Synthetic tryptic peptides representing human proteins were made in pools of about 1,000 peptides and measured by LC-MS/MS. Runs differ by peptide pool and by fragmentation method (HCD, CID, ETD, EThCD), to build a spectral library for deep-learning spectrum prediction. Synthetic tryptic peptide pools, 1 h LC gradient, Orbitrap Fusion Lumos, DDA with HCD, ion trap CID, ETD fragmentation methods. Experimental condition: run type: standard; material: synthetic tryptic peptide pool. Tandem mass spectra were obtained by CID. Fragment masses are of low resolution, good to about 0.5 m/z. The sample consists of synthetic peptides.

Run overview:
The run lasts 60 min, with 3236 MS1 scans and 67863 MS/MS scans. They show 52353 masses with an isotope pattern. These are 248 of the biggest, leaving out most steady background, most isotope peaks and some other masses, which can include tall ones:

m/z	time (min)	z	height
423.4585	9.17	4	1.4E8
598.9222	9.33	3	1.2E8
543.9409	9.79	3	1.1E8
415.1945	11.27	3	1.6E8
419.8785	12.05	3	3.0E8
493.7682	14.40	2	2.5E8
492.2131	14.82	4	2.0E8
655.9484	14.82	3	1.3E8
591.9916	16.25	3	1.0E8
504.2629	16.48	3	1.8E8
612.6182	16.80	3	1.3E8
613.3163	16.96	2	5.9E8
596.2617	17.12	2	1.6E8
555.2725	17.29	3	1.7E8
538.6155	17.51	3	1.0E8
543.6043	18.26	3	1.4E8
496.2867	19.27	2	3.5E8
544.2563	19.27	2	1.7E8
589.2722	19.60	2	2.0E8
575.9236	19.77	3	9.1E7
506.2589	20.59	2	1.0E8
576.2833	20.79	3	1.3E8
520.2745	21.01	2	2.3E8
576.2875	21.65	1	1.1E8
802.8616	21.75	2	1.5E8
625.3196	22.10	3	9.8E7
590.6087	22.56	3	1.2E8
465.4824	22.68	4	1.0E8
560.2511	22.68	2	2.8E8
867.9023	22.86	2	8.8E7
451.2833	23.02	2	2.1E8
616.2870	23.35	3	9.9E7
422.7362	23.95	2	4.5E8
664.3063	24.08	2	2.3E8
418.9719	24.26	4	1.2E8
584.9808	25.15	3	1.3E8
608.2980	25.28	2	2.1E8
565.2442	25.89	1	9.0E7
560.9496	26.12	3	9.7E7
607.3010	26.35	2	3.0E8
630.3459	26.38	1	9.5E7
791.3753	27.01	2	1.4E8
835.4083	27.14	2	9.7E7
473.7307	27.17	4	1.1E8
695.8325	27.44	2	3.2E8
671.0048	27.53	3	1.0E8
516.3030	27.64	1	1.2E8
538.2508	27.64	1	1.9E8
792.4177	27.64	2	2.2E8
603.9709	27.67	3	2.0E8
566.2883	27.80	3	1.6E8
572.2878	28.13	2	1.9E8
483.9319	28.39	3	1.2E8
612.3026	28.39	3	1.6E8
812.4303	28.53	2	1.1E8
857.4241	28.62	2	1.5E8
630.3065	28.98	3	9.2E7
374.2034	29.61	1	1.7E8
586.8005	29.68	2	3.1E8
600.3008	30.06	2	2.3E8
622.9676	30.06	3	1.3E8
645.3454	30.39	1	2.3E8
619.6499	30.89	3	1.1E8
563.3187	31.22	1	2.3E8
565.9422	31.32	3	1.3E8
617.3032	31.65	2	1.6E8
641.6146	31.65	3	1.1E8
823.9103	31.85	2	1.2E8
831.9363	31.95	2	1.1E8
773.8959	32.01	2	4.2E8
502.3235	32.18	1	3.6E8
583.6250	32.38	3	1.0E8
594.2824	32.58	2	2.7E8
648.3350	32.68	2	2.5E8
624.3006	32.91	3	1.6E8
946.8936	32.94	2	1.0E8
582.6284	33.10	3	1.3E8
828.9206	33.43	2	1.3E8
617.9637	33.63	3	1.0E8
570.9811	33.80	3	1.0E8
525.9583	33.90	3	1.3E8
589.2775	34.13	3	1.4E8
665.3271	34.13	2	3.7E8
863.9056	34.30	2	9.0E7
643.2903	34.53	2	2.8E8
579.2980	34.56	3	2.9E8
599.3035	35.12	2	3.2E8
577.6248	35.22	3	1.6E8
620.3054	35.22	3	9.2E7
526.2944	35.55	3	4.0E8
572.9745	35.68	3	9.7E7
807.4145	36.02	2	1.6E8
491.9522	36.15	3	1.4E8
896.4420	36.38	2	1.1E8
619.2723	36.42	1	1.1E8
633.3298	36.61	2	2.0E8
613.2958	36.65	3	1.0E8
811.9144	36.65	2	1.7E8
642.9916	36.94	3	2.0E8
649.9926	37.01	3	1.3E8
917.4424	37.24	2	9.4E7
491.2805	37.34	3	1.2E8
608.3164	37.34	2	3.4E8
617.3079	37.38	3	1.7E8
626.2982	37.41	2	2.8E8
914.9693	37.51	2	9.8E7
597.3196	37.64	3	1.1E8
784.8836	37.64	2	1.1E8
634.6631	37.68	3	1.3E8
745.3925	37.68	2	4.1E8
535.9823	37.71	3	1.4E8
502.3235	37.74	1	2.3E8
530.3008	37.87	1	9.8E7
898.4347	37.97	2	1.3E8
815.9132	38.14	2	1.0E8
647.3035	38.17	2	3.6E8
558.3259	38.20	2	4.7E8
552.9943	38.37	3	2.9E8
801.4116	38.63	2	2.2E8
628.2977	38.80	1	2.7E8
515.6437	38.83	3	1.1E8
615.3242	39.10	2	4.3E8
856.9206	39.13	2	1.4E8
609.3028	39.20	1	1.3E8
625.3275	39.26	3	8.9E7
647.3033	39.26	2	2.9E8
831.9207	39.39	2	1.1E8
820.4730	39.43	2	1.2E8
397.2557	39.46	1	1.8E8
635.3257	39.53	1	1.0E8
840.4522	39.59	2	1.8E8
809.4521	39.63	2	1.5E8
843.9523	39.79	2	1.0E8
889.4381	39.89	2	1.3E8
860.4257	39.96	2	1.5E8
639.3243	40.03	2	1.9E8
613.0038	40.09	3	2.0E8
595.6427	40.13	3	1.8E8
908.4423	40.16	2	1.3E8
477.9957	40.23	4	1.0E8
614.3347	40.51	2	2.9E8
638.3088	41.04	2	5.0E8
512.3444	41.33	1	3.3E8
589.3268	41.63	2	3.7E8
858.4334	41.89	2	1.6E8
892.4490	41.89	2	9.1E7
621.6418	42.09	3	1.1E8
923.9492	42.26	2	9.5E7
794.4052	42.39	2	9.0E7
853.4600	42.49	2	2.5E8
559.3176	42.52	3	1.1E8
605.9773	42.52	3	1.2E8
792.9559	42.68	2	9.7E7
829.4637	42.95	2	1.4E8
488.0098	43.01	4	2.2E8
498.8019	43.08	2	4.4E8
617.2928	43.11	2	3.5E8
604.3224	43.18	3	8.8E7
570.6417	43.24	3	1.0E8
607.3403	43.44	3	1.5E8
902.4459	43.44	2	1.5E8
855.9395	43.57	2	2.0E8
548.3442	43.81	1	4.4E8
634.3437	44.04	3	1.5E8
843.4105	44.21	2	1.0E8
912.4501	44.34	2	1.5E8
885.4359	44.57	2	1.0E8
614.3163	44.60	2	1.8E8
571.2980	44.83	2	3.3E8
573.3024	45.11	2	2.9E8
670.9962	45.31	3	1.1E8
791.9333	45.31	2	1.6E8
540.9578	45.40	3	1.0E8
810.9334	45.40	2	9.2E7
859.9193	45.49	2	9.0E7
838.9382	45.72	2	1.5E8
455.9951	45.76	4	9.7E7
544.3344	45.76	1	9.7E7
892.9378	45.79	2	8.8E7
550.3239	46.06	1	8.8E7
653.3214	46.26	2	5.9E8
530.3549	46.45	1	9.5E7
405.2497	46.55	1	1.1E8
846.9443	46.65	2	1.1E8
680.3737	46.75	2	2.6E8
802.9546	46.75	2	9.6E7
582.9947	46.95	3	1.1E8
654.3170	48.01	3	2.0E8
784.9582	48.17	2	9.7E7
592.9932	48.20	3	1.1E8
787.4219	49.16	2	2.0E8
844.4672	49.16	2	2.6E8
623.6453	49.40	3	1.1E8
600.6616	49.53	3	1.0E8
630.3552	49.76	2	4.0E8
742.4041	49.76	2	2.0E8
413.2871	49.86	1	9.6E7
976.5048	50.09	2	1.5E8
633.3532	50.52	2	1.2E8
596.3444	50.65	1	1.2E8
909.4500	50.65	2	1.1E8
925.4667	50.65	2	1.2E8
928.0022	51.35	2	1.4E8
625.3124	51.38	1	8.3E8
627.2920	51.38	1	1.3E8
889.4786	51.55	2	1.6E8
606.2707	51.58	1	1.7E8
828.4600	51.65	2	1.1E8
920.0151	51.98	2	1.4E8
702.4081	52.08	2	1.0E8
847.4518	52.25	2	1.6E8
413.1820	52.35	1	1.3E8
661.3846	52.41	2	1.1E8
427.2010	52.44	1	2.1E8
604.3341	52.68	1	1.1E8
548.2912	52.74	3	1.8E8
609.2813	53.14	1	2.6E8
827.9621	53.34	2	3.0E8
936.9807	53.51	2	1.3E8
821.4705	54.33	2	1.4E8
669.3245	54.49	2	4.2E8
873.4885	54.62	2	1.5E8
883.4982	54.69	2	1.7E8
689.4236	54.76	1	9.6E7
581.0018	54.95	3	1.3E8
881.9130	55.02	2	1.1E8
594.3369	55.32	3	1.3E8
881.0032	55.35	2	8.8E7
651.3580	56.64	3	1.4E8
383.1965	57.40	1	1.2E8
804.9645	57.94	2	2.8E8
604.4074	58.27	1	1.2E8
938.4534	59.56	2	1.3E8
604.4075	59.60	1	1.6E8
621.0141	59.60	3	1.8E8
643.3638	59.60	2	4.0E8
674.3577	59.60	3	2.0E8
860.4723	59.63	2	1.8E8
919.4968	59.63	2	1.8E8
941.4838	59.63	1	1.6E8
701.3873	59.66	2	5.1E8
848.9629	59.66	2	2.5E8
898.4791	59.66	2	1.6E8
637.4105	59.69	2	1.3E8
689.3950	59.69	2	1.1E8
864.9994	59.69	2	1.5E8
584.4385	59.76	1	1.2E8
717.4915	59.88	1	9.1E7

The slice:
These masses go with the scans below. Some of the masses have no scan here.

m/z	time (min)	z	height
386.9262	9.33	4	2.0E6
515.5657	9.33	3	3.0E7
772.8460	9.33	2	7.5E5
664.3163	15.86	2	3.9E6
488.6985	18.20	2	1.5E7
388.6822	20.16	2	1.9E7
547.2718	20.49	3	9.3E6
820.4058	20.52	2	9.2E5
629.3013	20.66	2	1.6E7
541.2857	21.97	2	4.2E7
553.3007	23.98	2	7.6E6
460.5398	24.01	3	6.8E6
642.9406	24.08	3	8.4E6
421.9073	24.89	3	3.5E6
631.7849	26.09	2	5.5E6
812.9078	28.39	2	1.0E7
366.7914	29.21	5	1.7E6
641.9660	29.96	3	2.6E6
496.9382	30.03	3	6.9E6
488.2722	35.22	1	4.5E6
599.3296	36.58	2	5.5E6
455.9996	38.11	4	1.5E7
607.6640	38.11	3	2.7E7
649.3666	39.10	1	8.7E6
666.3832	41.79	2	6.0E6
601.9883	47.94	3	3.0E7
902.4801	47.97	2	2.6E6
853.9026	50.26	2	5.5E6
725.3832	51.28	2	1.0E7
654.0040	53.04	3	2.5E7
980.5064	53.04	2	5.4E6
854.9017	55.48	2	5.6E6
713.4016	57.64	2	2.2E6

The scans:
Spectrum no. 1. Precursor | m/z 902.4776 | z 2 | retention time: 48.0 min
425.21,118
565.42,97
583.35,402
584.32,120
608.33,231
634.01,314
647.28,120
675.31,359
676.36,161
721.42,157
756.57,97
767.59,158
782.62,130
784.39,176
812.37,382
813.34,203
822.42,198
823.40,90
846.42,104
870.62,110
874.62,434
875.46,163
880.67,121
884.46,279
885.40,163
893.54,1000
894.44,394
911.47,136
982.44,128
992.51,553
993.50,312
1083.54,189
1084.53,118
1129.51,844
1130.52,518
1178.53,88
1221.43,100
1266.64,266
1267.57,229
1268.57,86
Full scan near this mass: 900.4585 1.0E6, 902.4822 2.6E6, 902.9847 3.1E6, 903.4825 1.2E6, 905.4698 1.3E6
Ranked matches:
- (-17.03)-QEALLHHVATIANTFR (very strong)
Peak labels:
- 608.33: y5
- 721.42: y6
- 822.42: y7
- 992.51: y9
- 1129.51: y10
- 565.42: y10(2+)
- 1266.64: y11
- 634.01: y11(2+)
- 782.62: y14(2+)
- 425.21: b4
- 675.31: b6
- 812.37: b7
- 911.47: b8
- 982.44: b9
- 1083.54: b10
- 1178.53: b11-H2O
- 647.28: a6
- 784.39: a7
- 676.36: b6 iso1
- 813.34: b7 iso1
- 823.40: y7 iso1
- 993.50: y9 iso1
- 1084.53: b10 iso1
- 1130.52: y10 iso1

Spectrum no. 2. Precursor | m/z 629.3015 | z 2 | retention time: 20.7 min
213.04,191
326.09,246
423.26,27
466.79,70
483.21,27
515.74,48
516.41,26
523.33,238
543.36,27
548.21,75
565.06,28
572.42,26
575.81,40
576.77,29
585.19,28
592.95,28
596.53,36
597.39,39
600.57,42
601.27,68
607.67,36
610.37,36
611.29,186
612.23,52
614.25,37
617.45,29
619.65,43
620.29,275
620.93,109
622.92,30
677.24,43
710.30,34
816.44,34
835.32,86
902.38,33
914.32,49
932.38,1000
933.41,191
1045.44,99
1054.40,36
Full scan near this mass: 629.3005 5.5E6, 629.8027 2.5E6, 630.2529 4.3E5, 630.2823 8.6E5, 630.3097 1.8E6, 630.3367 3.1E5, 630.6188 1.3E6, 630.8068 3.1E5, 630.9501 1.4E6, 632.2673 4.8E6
Ranked matches:
- PDLPGTEGGTEGK (very strong)
Peak labels:
- 548.21: y6
- 677.24: y7
- 835.32: y9
- 932.38: y10
- 466.79: y10(2+)
- 1045.44: y11
- 523.33: y11(2+)
- 213.04: b2
- 326.09: b3
- 423.26: b4
- 710.30: b7
- 1054.40: b11
- 914.32: y10-H2O
- 620.29: prec-H2O(2+)
- 933.41: y10 iso1

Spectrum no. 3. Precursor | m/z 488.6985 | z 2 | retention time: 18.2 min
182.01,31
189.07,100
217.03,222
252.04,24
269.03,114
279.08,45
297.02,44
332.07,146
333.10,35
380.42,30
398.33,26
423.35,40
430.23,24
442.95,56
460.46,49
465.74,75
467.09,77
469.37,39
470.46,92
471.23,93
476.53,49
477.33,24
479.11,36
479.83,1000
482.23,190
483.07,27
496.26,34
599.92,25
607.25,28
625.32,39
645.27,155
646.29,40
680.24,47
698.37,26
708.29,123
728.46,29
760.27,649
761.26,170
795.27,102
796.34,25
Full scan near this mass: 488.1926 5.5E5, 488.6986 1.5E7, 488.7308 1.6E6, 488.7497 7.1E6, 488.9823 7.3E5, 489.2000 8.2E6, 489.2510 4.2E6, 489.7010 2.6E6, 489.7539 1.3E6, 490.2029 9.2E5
Ranked matches:
- SEDYGKDY (very strong)
Peak labels:
- 182.01: y1
- 297.02: y2
- 482.23: y4
- 645.27: y5
- 760.27: y6
- 217.03: b2
- 332.07: b3
- 680.24: b6
- 795.27: b7
- 279.08: y2-H2O
- 189.07: a2
- 467.09: a4
- 479.83: prec-H2O(2+)
- 483.07: y4 iso1
- 646.29: y5 iso1
- 761.26: y6 iso1
- 796.34: b7 iso1

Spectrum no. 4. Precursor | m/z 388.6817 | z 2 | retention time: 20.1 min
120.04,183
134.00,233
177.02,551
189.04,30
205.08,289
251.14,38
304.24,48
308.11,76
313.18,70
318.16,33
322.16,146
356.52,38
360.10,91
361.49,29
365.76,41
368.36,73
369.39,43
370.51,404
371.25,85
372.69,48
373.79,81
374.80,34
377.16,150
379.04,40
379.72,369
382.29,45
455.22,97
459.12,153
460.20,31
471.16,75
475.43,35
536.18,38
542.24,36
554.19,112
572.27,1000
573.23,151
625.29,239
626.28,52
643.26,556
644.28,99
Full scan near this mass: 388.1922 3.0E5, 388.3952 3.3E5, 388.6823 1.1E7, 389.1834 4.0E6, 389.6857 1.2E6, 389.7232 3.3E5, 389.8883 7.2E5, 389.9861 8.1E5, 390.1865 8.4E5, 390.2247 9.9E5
Ranked matches:
- GFIHSTD (very strong)
Peak labels:
- 134.00: y1
- 322.16: y3
- 459.12: y4
- 572.27: y5
- 360.10: y6(2+)
- 205.08: b2
- 318.16: b3
- 455.22: b4
- 542.24: b5
- 643.26: b6
- 554.19: y5-H2O
- 625.29: b6-H2O
- 177.02: a2
- 379.72: prec-H2O(2+)
- 120.04: imm F
- 460.20: y4 iso1
- 573.23: y5 iso1
- 626.28: b6-H2O iso1
- 644.28: b6 iso1

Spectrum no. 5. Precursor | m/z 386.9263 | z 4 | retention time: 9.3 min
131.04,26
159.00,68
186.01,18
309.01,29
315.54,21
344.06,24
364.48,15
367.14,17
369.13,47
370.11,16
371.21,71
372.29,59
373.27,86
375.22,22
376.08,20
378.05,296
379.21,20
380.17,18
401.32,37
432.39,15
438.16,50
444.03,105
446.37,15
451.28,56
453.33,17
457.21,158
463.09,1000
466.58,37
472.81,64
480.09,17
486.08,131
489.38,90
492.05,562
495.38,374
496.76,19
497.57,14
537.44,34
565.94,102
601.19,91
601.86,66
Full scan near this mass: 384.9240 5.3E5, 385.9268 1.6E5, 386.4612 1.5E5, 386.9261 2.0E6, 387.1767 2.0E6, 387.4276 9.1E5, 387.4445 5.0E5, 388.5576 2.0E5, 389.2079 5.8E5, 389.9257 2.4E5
Ranked matches:
- ASGQAGEGHHTGDLAH (very strong)
Peak labels:
- 472.81: y9(2+)
- 565.94: y11(2+)
- 463.09: y14(3+)
- 492.05: y15(3+)
- 159.00: b2
- 344.06: b4
- 466.58: b10(2+)
- 486.08: y15-H2O(3+)
- 131.04: a2
- 444.03: y8(2+) or y13(3+)
- 601.19: b7 or y12(2+)

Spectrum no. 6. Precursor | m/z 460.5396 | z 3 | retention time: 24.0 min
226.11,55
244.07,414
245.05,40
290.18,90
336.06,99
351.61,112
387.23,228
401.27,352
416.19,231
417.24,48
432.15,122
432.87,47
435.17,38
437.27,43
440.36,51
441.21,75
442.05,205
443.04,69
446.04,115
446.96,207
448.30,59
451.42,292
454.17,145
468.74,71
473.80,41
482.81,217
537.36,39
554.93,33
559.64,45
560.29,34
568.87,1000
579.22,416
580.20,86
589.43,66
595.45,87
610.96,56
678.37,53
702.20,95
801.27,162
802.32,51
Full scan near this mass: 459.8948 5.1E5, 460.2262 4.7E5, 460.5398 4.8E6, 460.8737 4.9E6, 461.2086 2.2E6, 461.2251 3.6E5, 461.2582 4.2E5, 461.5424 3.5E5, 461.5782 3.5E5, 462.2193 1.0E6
Ranked matches:
- AAHC(+57.02)FDVYGDPK (strong)
Peak labels:
- 244.07: y2
- 416.19: y4
- 579.22: y5
- 290.18: y5(2+)
- 678.37: y6
- 702.20: b6
- 351.61: b6(2+)
- 801.27: b7
- 401.27: b7(2+)
- 482.81: b8(2+)
- 568.87: b10(2+)
- 226.11: y2-H2O
- 559.64: b10-H2O(2+)
- 417.24: y4 iso1
- 580.20: y5 iso1
- 802.32: b7 iso1

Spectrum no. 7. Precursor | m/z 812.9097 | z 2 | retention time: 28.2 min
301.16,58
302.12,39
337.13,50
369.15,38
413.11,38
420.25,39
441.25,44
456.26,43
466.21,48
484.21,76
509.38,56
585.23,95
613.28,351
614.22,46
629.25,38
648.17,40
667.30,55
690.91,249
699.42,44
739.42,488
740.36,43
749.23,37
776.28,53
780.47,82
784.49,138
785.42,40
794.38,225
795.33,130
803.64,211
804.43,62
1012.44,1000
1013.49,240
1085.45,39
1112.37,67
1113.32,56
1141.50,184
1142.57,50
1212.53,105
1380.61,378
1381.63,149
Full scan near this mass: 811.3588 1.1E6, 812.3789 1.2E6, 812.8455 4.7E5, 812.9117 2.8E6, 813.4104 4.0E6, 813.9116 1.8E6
Ranked matches:
- FPPAAEPGGLQEQAGR (strong)
Peak labels:
- 1012.44: y10
- 1141.50: y11
- 1212.53: y12
- 1380.61: y14
- 690.91: y14(2+)
- 739.42: y15(2+)
- 484.21: b5
- 613.28: b6
- 784.49: y7-NH3
- 466.21: b5-H2O
- 749.23: b8-H2O
- 456.26: a5
- 585.23: a6
- 803.64: prec-H2O(2+)
- 614.22: b6 iso1
- 785.42: y7-NH3 iso1
- 1013.49: y10 iso1
- 1142.57: y11 iso1
- 1381.63: y14 iso1

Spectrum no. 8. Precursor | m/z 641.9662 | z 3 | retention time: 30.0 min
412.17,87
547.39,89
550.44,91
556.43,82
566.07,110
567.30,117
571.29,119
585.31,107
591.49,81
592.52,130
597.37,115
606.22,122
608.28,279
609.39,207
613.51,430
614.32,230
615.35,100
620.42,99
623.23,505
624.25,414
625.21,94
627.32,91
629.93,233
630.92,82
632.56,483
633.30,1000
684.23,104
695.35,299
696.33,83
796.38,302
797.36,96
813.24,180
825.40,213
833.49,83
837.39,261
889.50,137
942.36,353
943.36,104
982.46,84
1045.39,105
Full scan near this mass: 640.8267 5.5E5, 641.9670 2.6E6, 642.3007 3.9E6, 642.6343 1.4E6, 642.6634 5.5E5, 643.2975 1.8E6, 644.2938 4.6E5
Ranked matches:
- HIC(+57.02)C(+57.02)LEEWTSPVHQK (very strong)
Peak labels:
- 412.17: y3
- 608.28: y5
- 695.35: y6
- 796.38: y7
- 982.46: y8
- 556.43: y9(2+)
- 837.39: y13(2+)
- 571.29: b4
- 684.23: b5
- 813.24: b6
- 942.36: b7
- 825.40: b13(2+)
- 889.50: b14(2+)
- 547.39: y9-H2O(2+)
- 606.22: b9-H2O(2+)
- 696.33: y6 iso1
- 797.36: y7 iso1
- 943.36: b7 iso1

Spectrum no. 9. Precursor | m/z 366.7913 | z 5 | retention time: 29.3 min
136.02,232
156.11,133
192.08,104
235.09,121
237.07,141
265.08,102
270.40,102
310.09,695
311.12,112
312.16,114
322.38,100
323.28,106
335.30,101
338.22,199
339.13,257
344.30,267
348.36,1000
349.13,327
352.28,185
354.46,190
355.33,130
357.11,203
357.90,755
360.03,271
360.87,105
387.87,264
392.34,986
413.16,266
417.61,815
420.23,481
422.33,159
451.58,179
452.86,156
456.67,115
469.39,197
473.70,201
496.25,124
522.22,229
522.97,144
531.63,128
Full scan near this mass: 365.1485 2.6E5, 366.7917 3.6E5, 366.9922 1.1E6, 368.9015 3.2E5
Ranked matches:
- YTFKVEASNLHLDHR (very strong)
Peak labels:
- 312.16: y2
- 452.86: y7(2+)
- 496.25: y8(2+)
- 265.08: b2
- 420.23: b7(2+)
- 237.07: a2

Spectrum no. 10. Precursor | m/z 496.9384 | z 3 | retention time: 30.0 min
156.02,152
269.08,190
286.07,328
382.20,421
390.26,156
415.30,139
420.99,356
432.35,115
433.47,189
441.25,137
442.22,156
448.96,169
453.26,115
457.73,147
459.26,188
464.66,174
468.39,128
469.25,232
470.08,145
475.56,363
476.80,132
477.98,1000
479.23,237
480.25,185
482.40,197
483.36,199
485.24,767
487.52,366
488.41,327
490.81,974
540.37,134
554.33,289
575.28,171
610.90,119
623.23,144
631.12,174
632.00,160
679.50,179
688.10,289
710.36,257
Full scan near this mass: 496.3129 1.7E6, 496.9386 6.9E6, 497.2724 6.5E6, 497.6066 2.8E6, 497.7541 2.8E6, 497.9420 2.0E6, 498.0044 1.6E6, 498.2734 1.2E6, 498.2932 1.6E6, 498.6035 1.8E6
Ranked matches:
- IPHVQGM(+15.99)SQILIH (very strong)
Peak labels:
- 156.02: y1
- 269.08: y2
- 382.20: y3
- 623.23: y5
- 710.36: y6
- 457.73: y8(2+)
- 575.28: b5
- 390.26: b7(2+)
- 554.33: b10(2+)
- 610.90: b11(2+)
- 490.81: prec-H2O(3+)

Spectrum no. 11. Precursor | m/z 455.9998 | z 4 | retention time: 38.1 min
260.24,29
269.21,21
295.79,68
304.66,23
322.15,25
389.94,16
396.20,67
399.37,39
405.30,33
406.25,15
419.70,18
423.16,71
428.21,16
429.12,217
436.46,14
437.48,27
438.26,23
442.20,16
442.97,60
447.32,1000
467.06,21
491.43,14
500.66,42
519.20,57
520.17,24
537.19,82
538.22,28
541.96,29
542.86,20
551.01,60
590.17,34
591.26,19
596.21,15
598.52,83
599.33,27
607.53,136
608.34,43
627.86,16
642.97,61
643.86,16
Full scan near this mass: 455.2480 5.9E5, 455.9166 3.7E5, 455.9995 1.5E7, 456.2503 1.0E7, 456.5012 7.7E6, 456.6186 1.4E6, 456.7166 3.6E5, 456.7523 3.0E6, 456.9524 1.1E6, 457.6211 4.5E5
Ranked matches:
- QEALLHHVATIANTFR (very strong)
Peak labels:
- 322.15: y2
- 537.19: y4
- 447.32: y8(2+)
- 607.53: b11(2+)
- 642.97: b12(2+)
- 429.12: b12(3+)
- 519.20: y4-H2O
- 598.52: b11-H2O(2+)

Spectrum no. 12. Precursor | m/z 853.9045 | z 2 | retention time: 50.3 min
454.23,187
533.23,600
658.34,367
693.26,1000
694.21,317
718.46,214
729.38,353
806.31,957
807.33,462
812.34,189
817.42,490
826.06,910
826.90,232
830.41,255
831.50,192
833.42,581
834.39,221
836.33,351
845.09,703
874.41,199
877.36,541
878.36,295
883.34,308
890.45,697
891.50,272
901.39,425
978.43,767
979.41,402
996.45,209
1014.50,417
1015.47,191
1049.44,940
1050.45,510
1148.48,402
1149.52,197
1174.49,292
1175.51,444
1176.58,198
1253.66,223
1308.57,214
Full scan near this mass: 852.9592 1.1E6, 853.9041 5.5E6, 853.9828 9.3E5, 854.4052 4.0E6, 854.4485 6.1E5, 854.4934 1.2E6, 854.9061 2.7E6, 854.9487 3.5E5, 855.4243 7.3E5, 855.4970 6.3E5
Ranked matches:
- GLDLC(+57.02)VATALC(+57.02)GWDR (very strong)
Peak labels:
- 533.23: y4
- 693.26: y5
- 806.31: y6
- 877.36: y7
- 978.43: y8
- 1049.44: y9
- 1148.48: y10
- 1308.57: y11
- 658.34: b6
- 729.38: b7
- 830.41: b8
- 901.39: b9
- 1014.50: b10
- 1174.49: b11
- 812.34: b8-H2O
- 996.45: b10-H2O
- 845.09: prec-H2O(2+)
- 694.21: y5 iso1
- 807.33: y6 iso1
- 878.36: y7 iso1
- 979.41: y8 iso1
- 1015.47: b10 iso1
- 1050.45: y9 iso1
- 1149.52: y10 iso1

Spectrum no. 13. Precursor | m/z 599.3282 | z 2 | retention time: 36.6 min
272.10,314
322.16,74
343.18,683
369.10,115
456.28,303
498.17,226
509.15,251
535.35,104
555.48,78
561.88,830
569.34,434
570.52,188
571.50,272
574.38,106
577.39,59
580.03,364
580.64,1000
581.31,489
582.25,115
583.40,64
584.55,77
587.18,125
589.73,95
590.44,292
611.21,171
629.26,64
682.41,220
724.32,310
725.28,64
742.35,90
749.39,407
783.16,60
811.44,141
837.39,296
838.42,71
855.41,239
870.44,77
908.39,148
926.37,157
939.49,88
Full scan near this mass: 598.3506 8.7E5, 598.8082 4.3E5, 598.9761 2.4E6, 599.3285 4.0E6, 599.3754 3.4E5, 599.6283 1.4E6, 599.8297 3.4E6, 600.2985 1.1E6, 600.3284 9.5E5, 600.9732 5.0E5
Ranked matches:
- EEGAEILLAPR (very strong)
Peak labels:
- 272.10: y2
- 343.18: y3
- 456.28: y4
- 569.34: y5
- 682.41: y6
- 811.44: y7
- 939.49: y9
- 629.26: b6
- 742.35: b7
- 855.41: b8
- 926.37: b9
- 369.10: b4-H2O
- 498.17: b5-H2O
- 611.21: b6-H2O
- 724.32: b7-H2O
- 837.39: b8-H2O
- 908.39: b9-H2O
- 590.44: prec-H2O(2+)
- 570.52: y5 iso1
- 725.28: b7-H2O iso1

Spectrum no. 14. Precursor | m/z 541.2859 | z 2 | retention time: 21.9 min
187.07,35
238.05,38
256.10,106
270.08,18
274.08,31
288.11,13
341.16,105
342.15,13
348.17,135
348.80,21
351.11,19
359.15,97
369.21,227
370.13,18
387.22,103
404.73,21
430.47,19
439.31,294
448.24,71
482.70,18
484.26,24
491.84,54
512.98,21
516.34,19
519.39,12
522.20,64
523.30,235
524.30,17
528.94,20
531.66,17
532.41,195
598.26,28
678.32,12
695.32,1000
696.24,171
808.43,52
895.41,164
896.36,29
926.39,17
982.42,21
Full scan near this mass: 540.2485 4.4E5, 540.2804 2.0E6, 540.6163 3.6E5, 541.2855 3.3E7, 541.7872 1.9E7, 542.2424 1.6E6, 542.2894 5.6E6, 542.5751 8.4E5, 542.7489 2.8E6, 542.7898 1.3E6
Ranked matches:
- VSSLPNSQIH (very strong)
Peak labels:
- 695.32: y6
- 348.17: y6(2+)
- 808.43: y7
- 404.73: y7(2+)
- 895.41: y8
- 448.24: y8(2+)
- 982.42: y9
- 491.84: y9(2+)
- 187.07: b2
- 274.08: b3
- 387.22: b4
- 439.31: y8-H2O(2+)
- 256.10: b3-H2O
- 369.21: b4-H2O
- 359.15: a4
- 532.41: prec-H2O(2+)
- 370.13: b4-H2O iso1
- 696.24: y6 iso1
- 896.36: y8 iso1

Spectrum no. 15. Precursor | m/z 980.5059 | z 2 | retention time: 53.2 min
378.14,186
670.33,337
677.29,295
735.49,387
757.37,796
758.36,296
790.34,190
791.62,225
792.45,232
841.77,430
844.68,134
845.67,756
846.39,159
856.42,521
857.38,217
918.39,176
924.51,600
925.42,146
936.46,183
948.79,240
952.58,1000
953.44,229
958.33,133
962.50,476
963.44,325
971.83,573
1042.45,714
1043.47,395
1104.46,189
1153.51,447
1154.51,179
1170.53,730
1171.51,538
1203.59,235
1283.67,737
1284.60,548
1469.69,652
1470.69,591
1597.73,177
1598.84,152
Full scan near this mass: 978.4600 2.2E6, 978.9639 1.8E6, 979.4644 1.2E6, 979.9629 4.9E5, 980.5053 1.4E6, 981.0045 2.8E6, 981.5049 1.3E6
Ranked matches:
- YDVIWIQWVSGHLTDK (very strong)
Peak labels:
- 670.33: y6
- 757.37: y7
- 856.42: y8
- 1042.45: y9
- 1170.53: y10
- 1283.67: y11
- 1469.69: y12
- 735.49: y12(2+)
- 841.77: y14(2+)
- 378.14: b3
- 677.29: b5
- 790.34: b6
- 918.39: b7
- 1104.46: b8
- 1203.59: b9
- 1597.73: b13
- 1153.51: y10-NH3
- 971.83: prec-H2O(2+)
- 758.36: y7 iso1
- 857.38: y8 iso1
- 1043.47: y9 iso1
- 1154.51: y10-NH3 iso1
- 1171.51: y10 iso1
- 1284.60: y11 iso1
- 1470.69: y12 iso1
- 1598.84: b13 iso1

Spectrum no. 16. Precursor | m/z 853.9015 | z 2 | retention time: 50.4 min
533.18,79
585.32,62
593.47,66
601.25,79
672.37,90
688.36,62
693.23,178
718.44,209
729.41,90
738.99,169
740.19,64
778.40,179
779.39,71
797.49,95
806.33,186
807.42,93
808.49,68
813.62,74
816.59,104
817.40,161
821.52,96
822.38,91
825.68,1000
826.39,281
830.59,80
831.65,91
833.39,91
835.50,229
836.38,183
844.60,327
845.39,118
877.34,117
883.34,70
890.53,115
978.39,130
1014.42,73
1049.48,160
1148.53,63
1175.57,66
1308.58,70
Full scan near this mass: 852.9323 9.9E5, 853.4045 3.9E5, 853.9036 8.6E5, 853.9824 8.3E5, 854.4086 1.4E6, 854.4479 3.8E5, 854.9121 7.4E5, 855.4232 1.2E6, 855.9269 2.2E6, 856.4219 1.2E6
The same precursor as scan 12 and at about the same time. Recurring here: that scan's y4, y5, y6, y7, y8, y9, y10 and y11.
Ranked matches:
- GLDLC(+57.02)VATALC(+57.02)GWDR (very strong)
Peak labels:
- 533.18: y4
- 693.23: y5
- 806.33: y6
- 877.34: y7
- 978.39: y8
- 1049.48: y9
- 1148.53: y10
- 1308.58: y11
- 825.68: y14(2+)
- 729.41: b7
- 1014.42: b10
- 883.34: b9-H2O
- 844.60: prec-H2O(2+)
- 807.42: y6 iso1

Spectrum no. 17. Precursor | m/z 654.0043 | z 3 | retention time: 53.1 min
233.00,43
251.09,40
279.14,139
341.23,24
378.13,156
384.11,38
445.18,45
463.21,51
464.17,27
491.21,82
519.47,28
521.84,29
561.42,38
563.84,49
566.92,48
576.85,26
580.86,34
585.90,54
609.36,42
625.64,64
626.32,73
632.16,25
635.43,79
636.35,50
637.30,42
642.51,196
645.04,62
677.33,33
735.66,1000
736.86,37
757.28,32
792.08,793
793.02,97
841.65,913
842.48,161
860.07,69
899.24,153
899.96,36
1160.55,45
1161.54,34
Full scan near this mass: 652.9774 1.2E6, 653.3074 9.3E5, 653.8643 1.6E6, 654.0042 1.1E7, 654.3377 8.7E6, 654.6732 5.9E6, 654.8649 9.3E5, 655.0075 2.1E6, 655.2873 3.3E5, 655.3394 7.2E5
Same neutral mass as scan 15, in a different charge state and at about the same time. The peaks in common include that scan's b3, b5, y7, y12(2+) and y14(2+).
Ranked matches:
- YDVIWIQWVSGHLTDK (very strong)
Peak labels:
- 757.28: y7
- 521.84: y9(2+)
- 585.90: y10(2+)
- 642.51: y11(2+)
- 735.66: y12(2+)
- 792.08: y13(2+)
- 841.65: y14(2+)
- 899.24: y15(2+)
- 279.14: b2
- 378.13: b3
- 491.21: b4
- 677.33: b5
- 576.85: y10-H2O(2+)
- 251.09: a2
- 463.21: a4

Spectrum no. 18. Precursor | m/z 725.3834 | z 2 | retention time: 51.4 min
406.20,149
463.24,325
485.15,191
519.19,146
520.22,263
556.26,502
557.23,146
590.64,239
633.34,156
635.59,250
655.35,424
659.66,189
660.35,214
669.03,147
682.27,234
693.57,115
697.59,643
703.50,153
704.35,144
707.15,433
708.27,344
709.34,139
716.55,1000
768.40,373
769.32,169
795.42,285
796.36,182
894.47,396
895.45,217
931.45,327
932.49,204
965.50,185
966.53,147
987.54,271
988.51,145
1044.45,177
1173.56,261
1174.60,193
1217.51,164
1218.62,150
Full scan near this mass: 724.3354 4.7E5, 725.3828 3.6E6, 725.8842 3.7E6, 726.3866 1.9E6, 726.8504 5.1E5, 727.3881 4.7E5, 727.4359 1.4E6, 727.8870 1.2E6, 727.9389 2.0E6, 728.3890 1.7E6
Ranked matches:
- YLELYIVADHTL (very strong)
Peak labels:
- 485.15: y4
- 556.26: y5
- 655.35: y6
- 768.40: y7
- 931.45: y8
- 1044.45: y9
- 1173.56: y10
- 406.20: b3
- 519.19: b4
- 682.27: b5
- 795.42: b6
- 894.47: b7
- 965.50: b8
- 1217.51: b10
- 716.55: prec-H2O(2+)
- 557.23: y5 iso1
- 769.32: y7 iso1
- 796.36: b6 iso1
- 895.45: b7 iso1
- 932.49: y8 iso1
- 1174.60: y10 iso1
- 1218.62: b10 iso1

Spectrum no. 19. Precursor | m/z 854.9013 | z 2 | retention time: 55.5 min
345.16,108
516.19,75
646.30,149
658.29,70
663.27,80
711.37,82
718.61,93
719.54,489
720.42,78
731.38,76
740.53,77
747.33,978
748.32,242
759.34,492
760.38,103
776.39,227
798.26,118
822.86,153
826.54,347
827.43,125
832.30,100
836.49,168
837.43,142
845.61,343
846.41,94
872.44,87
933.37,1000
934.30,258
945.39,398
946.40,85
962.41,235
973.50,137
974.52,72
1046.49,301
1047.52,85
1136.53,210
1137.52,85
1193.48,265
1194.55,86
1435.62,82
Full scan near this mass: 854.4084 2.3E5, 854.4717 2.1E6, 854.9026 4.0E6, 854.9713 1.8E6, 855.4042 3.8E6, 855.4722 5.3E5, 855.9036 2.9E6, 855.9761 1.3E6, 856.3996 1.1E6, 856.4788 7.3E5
Ranked matches:
- LC(+57.02)GNAFIWPSLFHM(+15.99) (strong)
Peak labels:
- 747.33: y6
- 933.37: y7
- 1046.49: y8
- 1193.48: y9
- 1435.62: y12
- 718.61: y12(2+)
- 798.26: y13(2+)
- 516.19: b5
- 663.27: b6
- 776.39: b7
- 962.41: b8
- 646.30: b6-NH3
- 759.34: b7-NH3
- 945.39: b8-NH3
- 845.61: prec-H2O(2+)
- 748.32: y6 iso1
- 760.38: b7-NH3 iso1
- 934.30: y7 iso1
- 946.40: b8-NH3 iso1
- 1047.52: y8 iso1
- 1194.55: y9 iso1

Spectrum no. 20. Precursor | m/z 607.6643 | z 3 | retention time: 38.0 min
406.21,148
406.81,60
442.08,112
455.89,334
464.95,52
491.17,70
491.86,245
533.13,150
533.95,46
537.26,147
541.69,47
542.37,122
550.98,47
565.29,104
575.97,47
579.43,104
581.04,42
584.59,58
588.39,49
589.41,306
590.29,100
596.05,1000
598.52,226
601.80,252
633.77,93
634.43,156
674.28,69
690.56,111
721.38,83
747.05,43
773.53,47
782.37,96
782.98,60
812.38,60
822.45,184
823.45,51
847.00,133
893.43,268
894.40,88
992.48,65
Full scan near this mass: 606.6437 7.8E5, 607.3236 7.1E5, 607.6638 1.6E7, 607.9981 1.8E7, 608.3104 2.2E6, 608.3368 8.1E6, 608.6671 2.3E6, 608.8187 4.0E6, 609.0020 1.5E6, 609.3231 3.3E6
Against scan 1, this peptide measures about 17.03 Da heavier. Recurring here: that scan's y6, y7, y9 and y14(2+). Moved by the same mass: that scan's b4 to 442.08.
Ranked matches:
- QEALLHHVATIANTFR (very strong)
Peak labels:
- 537.26: y4
- 721.38: y6
- 822.45: y7
- 893.43: y8
- 992.48: y9
- 690.56: y12(2+)
- 747.05: y13(2+)
- 782.37: y14(2+)
- 847.00: y15(2+)
- 442.08: b4
- 464.95: b8(2+)
- 550.98: b10(2+)
- 406.21: y3-NH3
- 773.53: y14-H2O(2+)
- 674.28: b6-H2O
- 812.38: b7-NH3
- 455.89: b8-H2O(2+)
- 598.52: b11-H2O(2+)
- 565.29: y10(2+) or y15(3+)
- 633.77: y11(2+) or b12-H2O(2+)
- 601.80: prec-H2O(3+)
- 823.45: y7 iso1
- 894.40: y8 iso1

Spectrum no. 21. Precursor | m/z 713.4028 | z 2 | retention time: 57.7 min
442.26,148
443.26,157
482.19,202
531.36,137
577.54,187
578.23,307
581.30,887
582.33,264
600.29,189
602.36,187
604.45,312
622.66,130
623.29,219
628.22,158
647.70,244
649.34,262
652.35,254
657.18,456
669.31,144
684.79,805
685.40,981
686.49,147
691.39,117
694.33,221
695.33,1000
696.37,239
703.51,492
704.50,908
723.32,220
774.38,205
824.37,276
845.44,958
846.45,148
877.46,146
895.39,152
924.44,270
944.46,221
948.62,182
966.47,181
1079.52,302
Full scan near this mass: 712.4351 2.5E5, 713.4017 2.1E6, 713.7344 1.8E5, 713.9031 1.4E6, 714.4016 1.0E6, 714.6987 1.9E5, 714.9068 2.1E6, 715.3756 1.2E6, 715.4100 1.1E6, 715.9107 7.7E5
Ranked matches:
- AEPALVAATAALNTL (very strong)
Peak labels:
- 531.36: y5
- 602.36: y6
- 703.51: y7
- 774.38: y8
- 845.44: y9
- 944.46: y10
- 482.19: b5
- 581.30: b6
- 652.35: b7
- 723.32: b8
- 824.37: b9
- 895.39: b10
- 966.47: b11
- 1079.52: b12
- 442.26: y4-H2O
- 877.46: b10-H2O
- 704.50: prec-H2O(2+)
- 582.33: b6 iso1
- 846.45: y9 iso1

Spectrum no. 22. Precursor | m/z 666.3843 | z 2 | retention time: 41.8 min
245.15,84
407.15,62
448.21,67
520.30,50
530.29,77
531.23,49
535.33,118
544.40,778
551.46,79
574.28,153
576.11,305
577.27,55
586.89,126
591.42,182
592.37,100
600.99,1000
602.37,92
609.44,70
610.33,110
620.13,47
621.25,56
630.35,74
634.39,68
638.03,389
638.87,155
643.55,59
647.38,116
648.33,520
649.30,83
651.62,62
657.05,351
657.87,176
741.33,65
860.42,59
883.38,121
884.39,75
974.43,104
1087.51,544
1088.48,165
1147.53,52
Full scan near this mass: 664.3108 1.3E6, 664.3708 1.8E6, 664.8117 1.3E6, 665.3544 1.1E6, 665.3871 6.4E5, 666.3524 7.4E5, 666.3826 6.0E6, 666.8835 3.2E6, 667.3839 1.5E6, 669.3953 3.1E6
Ranked matches:
- AIYDKPTANIIL (very strong)
Peak labels:
- 245.15: y2
- 741.33: y7
- 1147.53: y10
- 591.42: b5
- 860.42: b8
- 974.43: b9
- 1087.51: b10
- 544.40: b10(2+)
- 600.99: b11(2+)
- 574.28: b5-NH3 or y10(2+)
- 657.05: prec-H2O(2+)
- 1088.48: b10 iso1

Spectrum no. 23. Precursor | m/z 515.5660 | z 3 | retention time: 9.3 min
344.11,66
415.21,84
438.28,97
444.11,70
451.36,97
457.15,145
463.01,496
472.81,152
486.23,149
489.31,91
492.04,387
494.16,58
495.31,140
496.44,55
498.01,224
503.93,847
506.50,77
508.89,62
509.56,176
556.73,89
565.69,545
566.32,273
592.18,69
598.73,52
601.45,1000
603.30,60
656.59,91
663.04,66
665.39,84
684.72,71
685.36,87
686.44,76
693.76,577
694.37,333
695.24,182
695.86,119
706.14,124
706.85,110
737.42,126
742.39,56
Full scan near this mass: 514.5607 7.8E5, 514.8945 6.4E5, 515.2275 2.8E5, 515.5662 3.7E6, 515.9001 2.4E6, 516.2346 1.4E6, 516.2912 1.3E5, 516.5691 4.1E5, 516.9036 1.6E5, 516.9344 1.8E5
The same neutral mass as scan 5, at another charge and at about the same time. The peaks in common include scan 5's b4, y9(2+), y11(2+), y14(3+) and y15(3+).
Ranked matches:
- ASGQAGEGHHTGDLAH (very strong)
Peak labels:
- 472.81: y9(2+)
- 565.69: y11(2+)
- 601.45: y12(2+)
- 665.39: y13(2+)
- 693.76: y14(2+)
- 463.01: y14(3+)
- 737.42: y15(2+)
- 492.04: y15(3+)
- 344.11: b4
- 415.21: b5
- 603.30: b13(2+)
- 494.16: y5-H2O

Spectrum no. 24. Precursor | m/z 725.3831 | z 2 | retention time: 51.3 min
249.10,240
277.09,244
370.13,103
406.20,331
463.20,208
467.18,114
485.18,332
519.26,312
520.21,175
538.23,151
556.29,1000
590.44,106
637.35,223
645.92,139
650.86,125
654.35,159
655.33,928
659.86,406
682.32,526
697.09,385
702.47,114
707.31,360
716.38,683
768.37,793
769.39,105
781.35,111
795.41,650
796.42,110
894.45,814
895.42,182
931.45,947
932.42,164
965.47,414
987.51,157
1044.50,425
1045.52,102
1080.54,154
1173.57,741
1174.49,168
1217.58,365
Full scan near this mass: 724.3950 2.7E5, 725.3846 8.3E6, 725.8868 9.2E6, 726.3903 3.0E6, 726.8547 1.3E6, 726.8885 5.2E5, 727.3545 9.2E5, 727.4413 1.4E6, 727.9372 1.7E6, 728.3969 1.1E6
Same precursor as scan 18 and at about the same time. Shared peaks include that scan's b10, y4, y5, y6, y7, y8, y9 and y10.
Ranked matches:
- YLELYIVADHTL (very strong)
Peak labels:
- 370.13: y3
- 485.18: y4
- 556.29: y5
- 655.33: y6
- 768.37: y7
- 931.45: y8
- 1044.50: y9
- 1173.57: y10
- 277.09: b2
- 406.20: b3
- 519.26: b4
- 682.32: b5
- 795.41: b6
- 894.45: b7
- 965.47: b8
- 1080.54: b9
- 1217.58: b10
- 659.86: b11(2+)
- 467.18: y4-H2O
- 538.23: y5-H2O
- 637.35: y6-H2O
- 249.10: a2
- 654.35: a5
- 716.38: prec-H2O(2+)
- 769.39: y7 iso1
- 796.42: b6 iso1
- 895.42: b7 iso1
- 932.42: y8 iso1
- 1045.52: y9 iso1
- 1174.49: y10 iso1

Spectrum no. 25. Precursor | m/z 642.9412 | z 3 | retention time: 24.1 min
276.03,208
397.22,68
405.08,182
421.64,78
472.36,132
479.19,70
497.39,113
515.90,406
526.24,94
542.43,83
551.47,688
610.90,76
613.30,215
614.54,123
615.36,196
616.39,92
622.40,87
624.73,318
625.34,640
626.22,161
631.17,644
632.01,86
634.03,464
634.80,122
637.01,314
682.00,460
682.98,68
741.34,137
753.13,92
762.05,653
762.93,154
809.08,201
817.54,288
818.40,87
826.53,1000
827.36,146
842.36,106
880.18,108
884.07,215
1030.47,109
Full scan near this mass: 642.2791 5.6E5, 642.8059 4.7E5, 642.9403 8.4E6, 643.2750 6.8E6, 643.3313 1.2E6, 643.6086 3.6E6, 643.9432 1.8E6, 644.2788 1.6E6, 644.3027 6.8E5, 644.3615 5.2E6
Ranked matches:
- C(+57.02)DEC(+57.02)NFASTTQSHLTR (very strong)
Peak labels:
- 526.24: y4
- 613.30: y5
- 741.34: y6
- 842.36: y7
- 421.64: y7(2+)
- 472.36: y8(2+)
- 1030.47: y9
- 515.90: y9(2+)
- 624.73: y11(2+)
- 682.00: y12(2+)
- 762.05: y13(2+)
- 884.07: y15(2+)
- 276.03: b2
- 405.08: b3
- 542.43: y10-H2O(2+)
- 880.18: b7-NH3
- 551.47: y10(2+) or y14(3+)
- 817.54: y14-H2O(2+) or b14-H2O(2+)
- 826.53: y14(2+) or b14(2+)
- 637.01: prec-H2O(3+)

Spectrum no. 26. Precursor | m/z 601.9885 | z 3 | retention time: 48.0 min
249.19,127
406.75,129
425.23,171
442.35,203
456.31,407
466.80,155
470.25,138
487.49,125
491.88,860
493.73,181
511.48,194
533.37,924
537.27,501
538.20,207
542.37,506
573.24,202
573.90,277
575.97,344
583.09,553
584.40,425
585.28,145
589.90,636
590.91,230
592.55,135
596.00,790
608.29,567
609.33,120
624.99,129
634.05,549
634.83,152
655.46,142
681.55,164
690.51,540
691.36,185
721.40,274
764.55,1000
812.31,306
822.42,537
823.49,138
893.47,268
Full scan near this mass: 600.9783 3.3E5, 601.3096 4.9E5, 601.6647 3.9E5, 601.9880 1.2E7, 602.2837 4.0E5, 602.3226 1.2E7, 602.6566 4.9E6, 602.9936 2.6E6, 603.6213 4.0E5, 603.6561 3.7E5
Same neutral mass as scan 1, at another charge and at about the same time. Recurring here: that scan's b4, b7, y5, y6, y7 and y11(2+).
Ranked matches:
- (-17.03)-QEALLHHVATIANTFR (very strong)
Peak labels:
- 537.27: y4
- 608.29: y5
- 721.40: y6
- 822.42: y7
- 893.47: y8
- 634.05: y11(2+)
- 690.51: y12(2+)
- 425.23: b4
- 812.31: b7
- 406.75: b7(2+)
- 456.31: b8(2+)
- 491.88: b9(2+)
- 542.37: b10(2+)
- 624.99: y11-H2O(2+)
- 681.55: y12-H2O(2+)
- 533.37: b10-H2O(2+)
- 589.90: b11-H2O(2+)
- 596.00: prec-H2O(3+)
- 609.33: y5 iso1
- 823.49: y7 iso1

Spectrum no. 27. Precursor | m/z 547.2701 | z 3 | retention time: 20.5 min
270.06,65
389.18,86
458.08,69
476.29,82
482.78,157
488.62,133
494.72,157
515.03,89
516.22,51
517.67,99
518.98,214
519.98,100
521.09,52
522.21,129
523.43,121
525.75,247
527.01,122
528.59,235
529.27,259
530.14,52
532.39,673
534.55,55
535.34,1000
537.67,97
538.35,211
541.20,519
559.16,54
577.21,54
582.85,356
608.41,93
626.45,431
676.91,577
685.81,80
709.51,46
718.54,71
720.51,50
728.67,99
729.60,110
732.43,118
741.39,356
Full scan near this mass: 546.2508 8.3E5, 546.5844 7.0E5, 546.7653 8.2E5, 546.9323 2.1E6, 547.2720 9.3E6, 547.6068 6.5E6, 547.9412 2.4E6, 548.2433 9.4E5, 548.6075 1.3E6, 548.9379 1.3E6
Ranked matches:
- ASETSTPEHQGGGLLR (strong)
Peak labels:
- 532.39: y10(2+)
- 582.85: y11(2+)
- 626.45: y12(2+)
- 741.39: y14(2+)
- 494.72: y14(3+)
- 389.18: b4
- 476.29: b5
- 577.21: b6
- 559.16: b6-H2O
- 525.75: b10-H2O(2+)
- 676.91: y13(2+) or b14(2+)
- 541.20: prec-H2O(3+)

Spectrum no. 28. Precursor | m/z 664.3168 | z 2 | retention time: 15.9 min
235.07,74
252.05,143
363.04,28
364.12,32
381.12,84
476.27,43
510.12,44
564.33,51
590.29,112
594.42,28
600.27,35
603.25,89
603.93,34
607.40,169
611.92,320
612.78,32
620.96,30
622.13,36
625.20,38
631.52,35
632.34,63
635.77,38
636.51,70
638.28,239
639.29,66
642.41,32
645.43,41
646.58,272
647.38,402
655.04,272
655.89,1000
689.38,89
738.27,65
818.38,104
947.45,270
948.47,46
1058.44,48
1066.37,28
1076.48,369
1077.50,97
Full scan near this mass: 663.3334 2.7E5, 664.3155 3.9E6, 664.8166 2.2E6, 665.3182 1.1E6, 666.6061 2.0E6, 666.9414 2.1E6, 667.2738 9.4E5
Ranked matches:
- NHEEEVNTLRS (very strong)
Peak labels:
- 476.27: y4
- 590.29: y5
- 689.38: y6
- 818.38: y7
- 947.45: y8
- 1076.48: y9
- 607.40: y10(2+)
- 252.05: b2
- 381.12: b3
- 510.12: b4
- 738.27: b6
- 1066.37: b9
- 611.92: b10(2+)
- 1058.44: y9-H2O
- 235.07: b2-NH3
- 363.04: b3-H2O
- 364.12: b3-NH3
- 622.13: b5-NH3
- 655.04: prec-H2O(2+)
- 948.47: y8 iso1
- 1077.50: y9 iso1

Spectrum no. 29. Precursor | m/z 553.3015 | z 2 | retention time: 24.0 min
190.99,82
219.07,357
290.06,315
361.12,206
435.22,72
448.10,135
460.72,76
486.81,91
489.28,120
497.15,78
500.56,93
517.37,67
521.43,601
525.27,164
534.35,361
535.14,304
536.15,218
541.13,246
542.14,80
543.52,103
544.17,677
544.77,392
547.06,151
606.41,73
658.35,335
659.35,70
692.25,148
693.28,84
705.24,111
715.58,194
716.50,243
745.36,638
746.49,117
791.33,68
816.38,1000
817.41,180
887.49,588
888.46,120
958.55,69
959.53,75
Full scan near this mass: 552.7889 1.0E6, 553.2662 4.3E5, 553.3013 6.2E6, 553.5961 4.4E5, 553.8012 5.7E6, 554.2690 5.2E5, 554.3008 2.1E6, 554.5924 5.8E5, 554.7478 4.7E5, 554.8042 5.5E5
Ranked matches:
- M(+15.99)AAASPVTLTK (very strong)
Peak labels:
- 658.35: y6
- 745.36: y7
- 816.38: y8
- 887.49: y9
- 958.55: y10
- 219.07: b2
- 290.06: b3
- 448.10: b5
- 959.53: b10
- 435.22: y9-H2O(2+)
- 190.99: a2
- 361.12: b4 or y3
- 544.17: prec-H2O(2+)
- 659.35: y6 iso1
- 746.49: y7 iso1
- 817.41: y8 iso1
- 888.46: y9 iso1

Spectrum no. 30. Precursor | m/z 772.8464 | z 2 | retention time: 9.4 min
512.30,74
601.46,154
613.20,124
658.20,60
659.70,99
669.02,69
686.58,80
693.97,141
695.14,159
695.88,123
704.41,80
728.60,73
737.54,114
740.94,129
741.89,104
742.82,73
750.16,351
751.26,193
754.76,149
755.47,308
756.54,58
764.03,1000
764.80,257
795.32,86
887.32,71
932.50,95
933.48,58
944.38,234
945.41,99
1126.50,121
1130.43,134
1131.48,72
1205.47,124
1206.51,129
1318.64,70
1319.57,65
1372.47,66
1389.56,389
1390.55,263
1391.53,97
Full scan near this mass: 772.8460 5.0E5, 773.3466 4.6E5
Same neutral mass as scan 23, at another charge and at about the same time. Shared peaks include scan 23's y12(2+), y14(2+) and y15(2+).
Ranked matches:
- ASGQAGEGHHTGDLAH (very strong)
Peak labels:
- 512.30: y5
- 613.20: y6
- 750.16: y7
- 887.32: y8
- 944.38: y9
- 1130.43: y11
- 601.46: y12(2+)
- 693.97: y14(2+)
- 737.54: y15(2+)
- 658.20: b8
- 795.32: b9
- 1205.47: b13
- 1318.64: b14
- 659.70: b14(2+)
- 1389.56: b15
- 1372.47: b15-NH3
- 764.03: prec-H2O(2+)
- 751.26: y7 iso1
- 945.41: y9 iso1
- 1131.48: y11 iso1
- 1319.57: b14 iso1
- 1390.55: b15 iso1

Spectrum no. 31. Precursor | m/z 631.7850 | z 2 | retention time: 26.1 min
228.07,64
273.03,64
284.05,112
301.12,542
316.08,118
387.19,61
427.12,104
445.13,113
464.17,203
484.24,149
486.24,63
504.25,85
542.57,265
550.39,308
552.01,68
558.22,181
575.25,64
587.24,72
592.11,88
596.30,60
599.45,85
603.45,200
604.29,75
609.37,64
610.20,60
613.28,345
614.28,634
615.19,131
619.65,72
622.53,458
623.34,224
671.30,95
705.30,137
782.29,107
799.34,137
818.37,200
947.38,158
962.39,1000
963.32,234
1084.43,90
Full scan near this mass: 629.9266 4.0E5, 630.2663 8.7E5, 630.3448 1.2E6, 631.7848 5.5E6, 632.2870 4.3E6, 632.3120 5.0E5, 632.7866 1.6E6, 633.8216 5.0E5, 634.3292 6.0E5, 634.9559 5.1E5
Ranked matches:
- YHYQLIEHC(+57.02) (very strong)
Peak labels:
- 316.08: y2
- 445.13: y3
- 558.22: y4
- 671.30: y5
- 799.34: y6
- 962.39: y7
- 550.39: y8(2+)
- 301.12: b2
- 464.17: b3
- 592.11: b4
- 705.30: b5
- 818.37: b6
- 947.38: b7
- 1084.43: b8
- 427.12: y3-H2O
- 782.29: y6-NH3
- 284.05: b2-NH3
- 575.25: b4-NH3
- 273.03: a2
- 622.53: prec-H2O(2+)
- 963.32: y7 iso1

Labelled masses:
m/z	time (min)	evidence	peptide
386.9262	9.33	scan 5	ASGQAGEGHHTGDLAH
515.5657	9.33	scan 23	ASGQAGEGHHTGDLAH
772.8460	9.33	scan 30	ASGQAGEGHHTGDLAH
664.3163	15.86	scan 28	NHEEEVNTLRS
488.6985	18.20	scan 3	SEDYGKDY
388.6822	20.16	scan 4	GFIHSTD
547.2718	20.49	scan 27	ASETSTPEHQGGGLLR
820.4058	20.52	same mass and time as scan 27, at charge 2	ASETSTPEHQGGGLLR
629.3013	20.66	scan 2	PDLPGTEGGTEGK
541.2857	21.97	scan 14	VSSLPNSQIH
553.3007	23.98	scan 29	M(+15.99)AAASPVTLTK
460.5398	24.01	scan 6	AAHC(+57.02)FDVYGDPK
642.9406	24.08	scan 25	C(+57.02)DEC(+57.02)NFASTTQSHLTR
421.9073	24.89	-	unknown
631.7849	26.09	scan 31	YHYQLIEHC(+57.02)
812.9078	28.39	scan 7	FPPAAEPGGLQEQAGR
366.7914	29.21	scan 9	YTFKVEASNLHLDHR
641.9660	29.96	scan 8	HIC(+57.02)C(+57.02)LEEWTSPVHQK
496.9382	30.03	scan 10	IPHVQGM(+15.99)SQILIH
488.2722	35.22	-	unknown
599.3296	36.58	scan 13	EEGAEILLAPR
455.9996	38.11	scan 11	QEALLHHVATIANTFR
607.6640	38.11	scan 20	QEALLHHVATIANTFR
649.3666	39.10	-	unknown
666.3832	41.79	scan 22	AIYDKPTANIIL
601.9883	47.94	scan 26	(-17.03)-QEALLHHVATIANTFR
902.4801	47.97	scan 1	(-17.03)-QEALLHHVATIANTFR
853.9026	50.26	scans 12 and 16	GLDLC(+57.02)VATALC(+57.02)GWDR
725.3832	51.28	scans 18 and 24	YLELYIVADHTL
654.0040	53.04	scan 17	YDVIWIQWVSGHLTDK
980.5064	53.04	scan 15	YDVIWIQWVSGHLTDK
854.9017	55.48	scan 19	LC(+57.02)GNAFIWPSLFHM(+15.99)
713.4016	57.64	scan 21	AEPALVAATAALNTL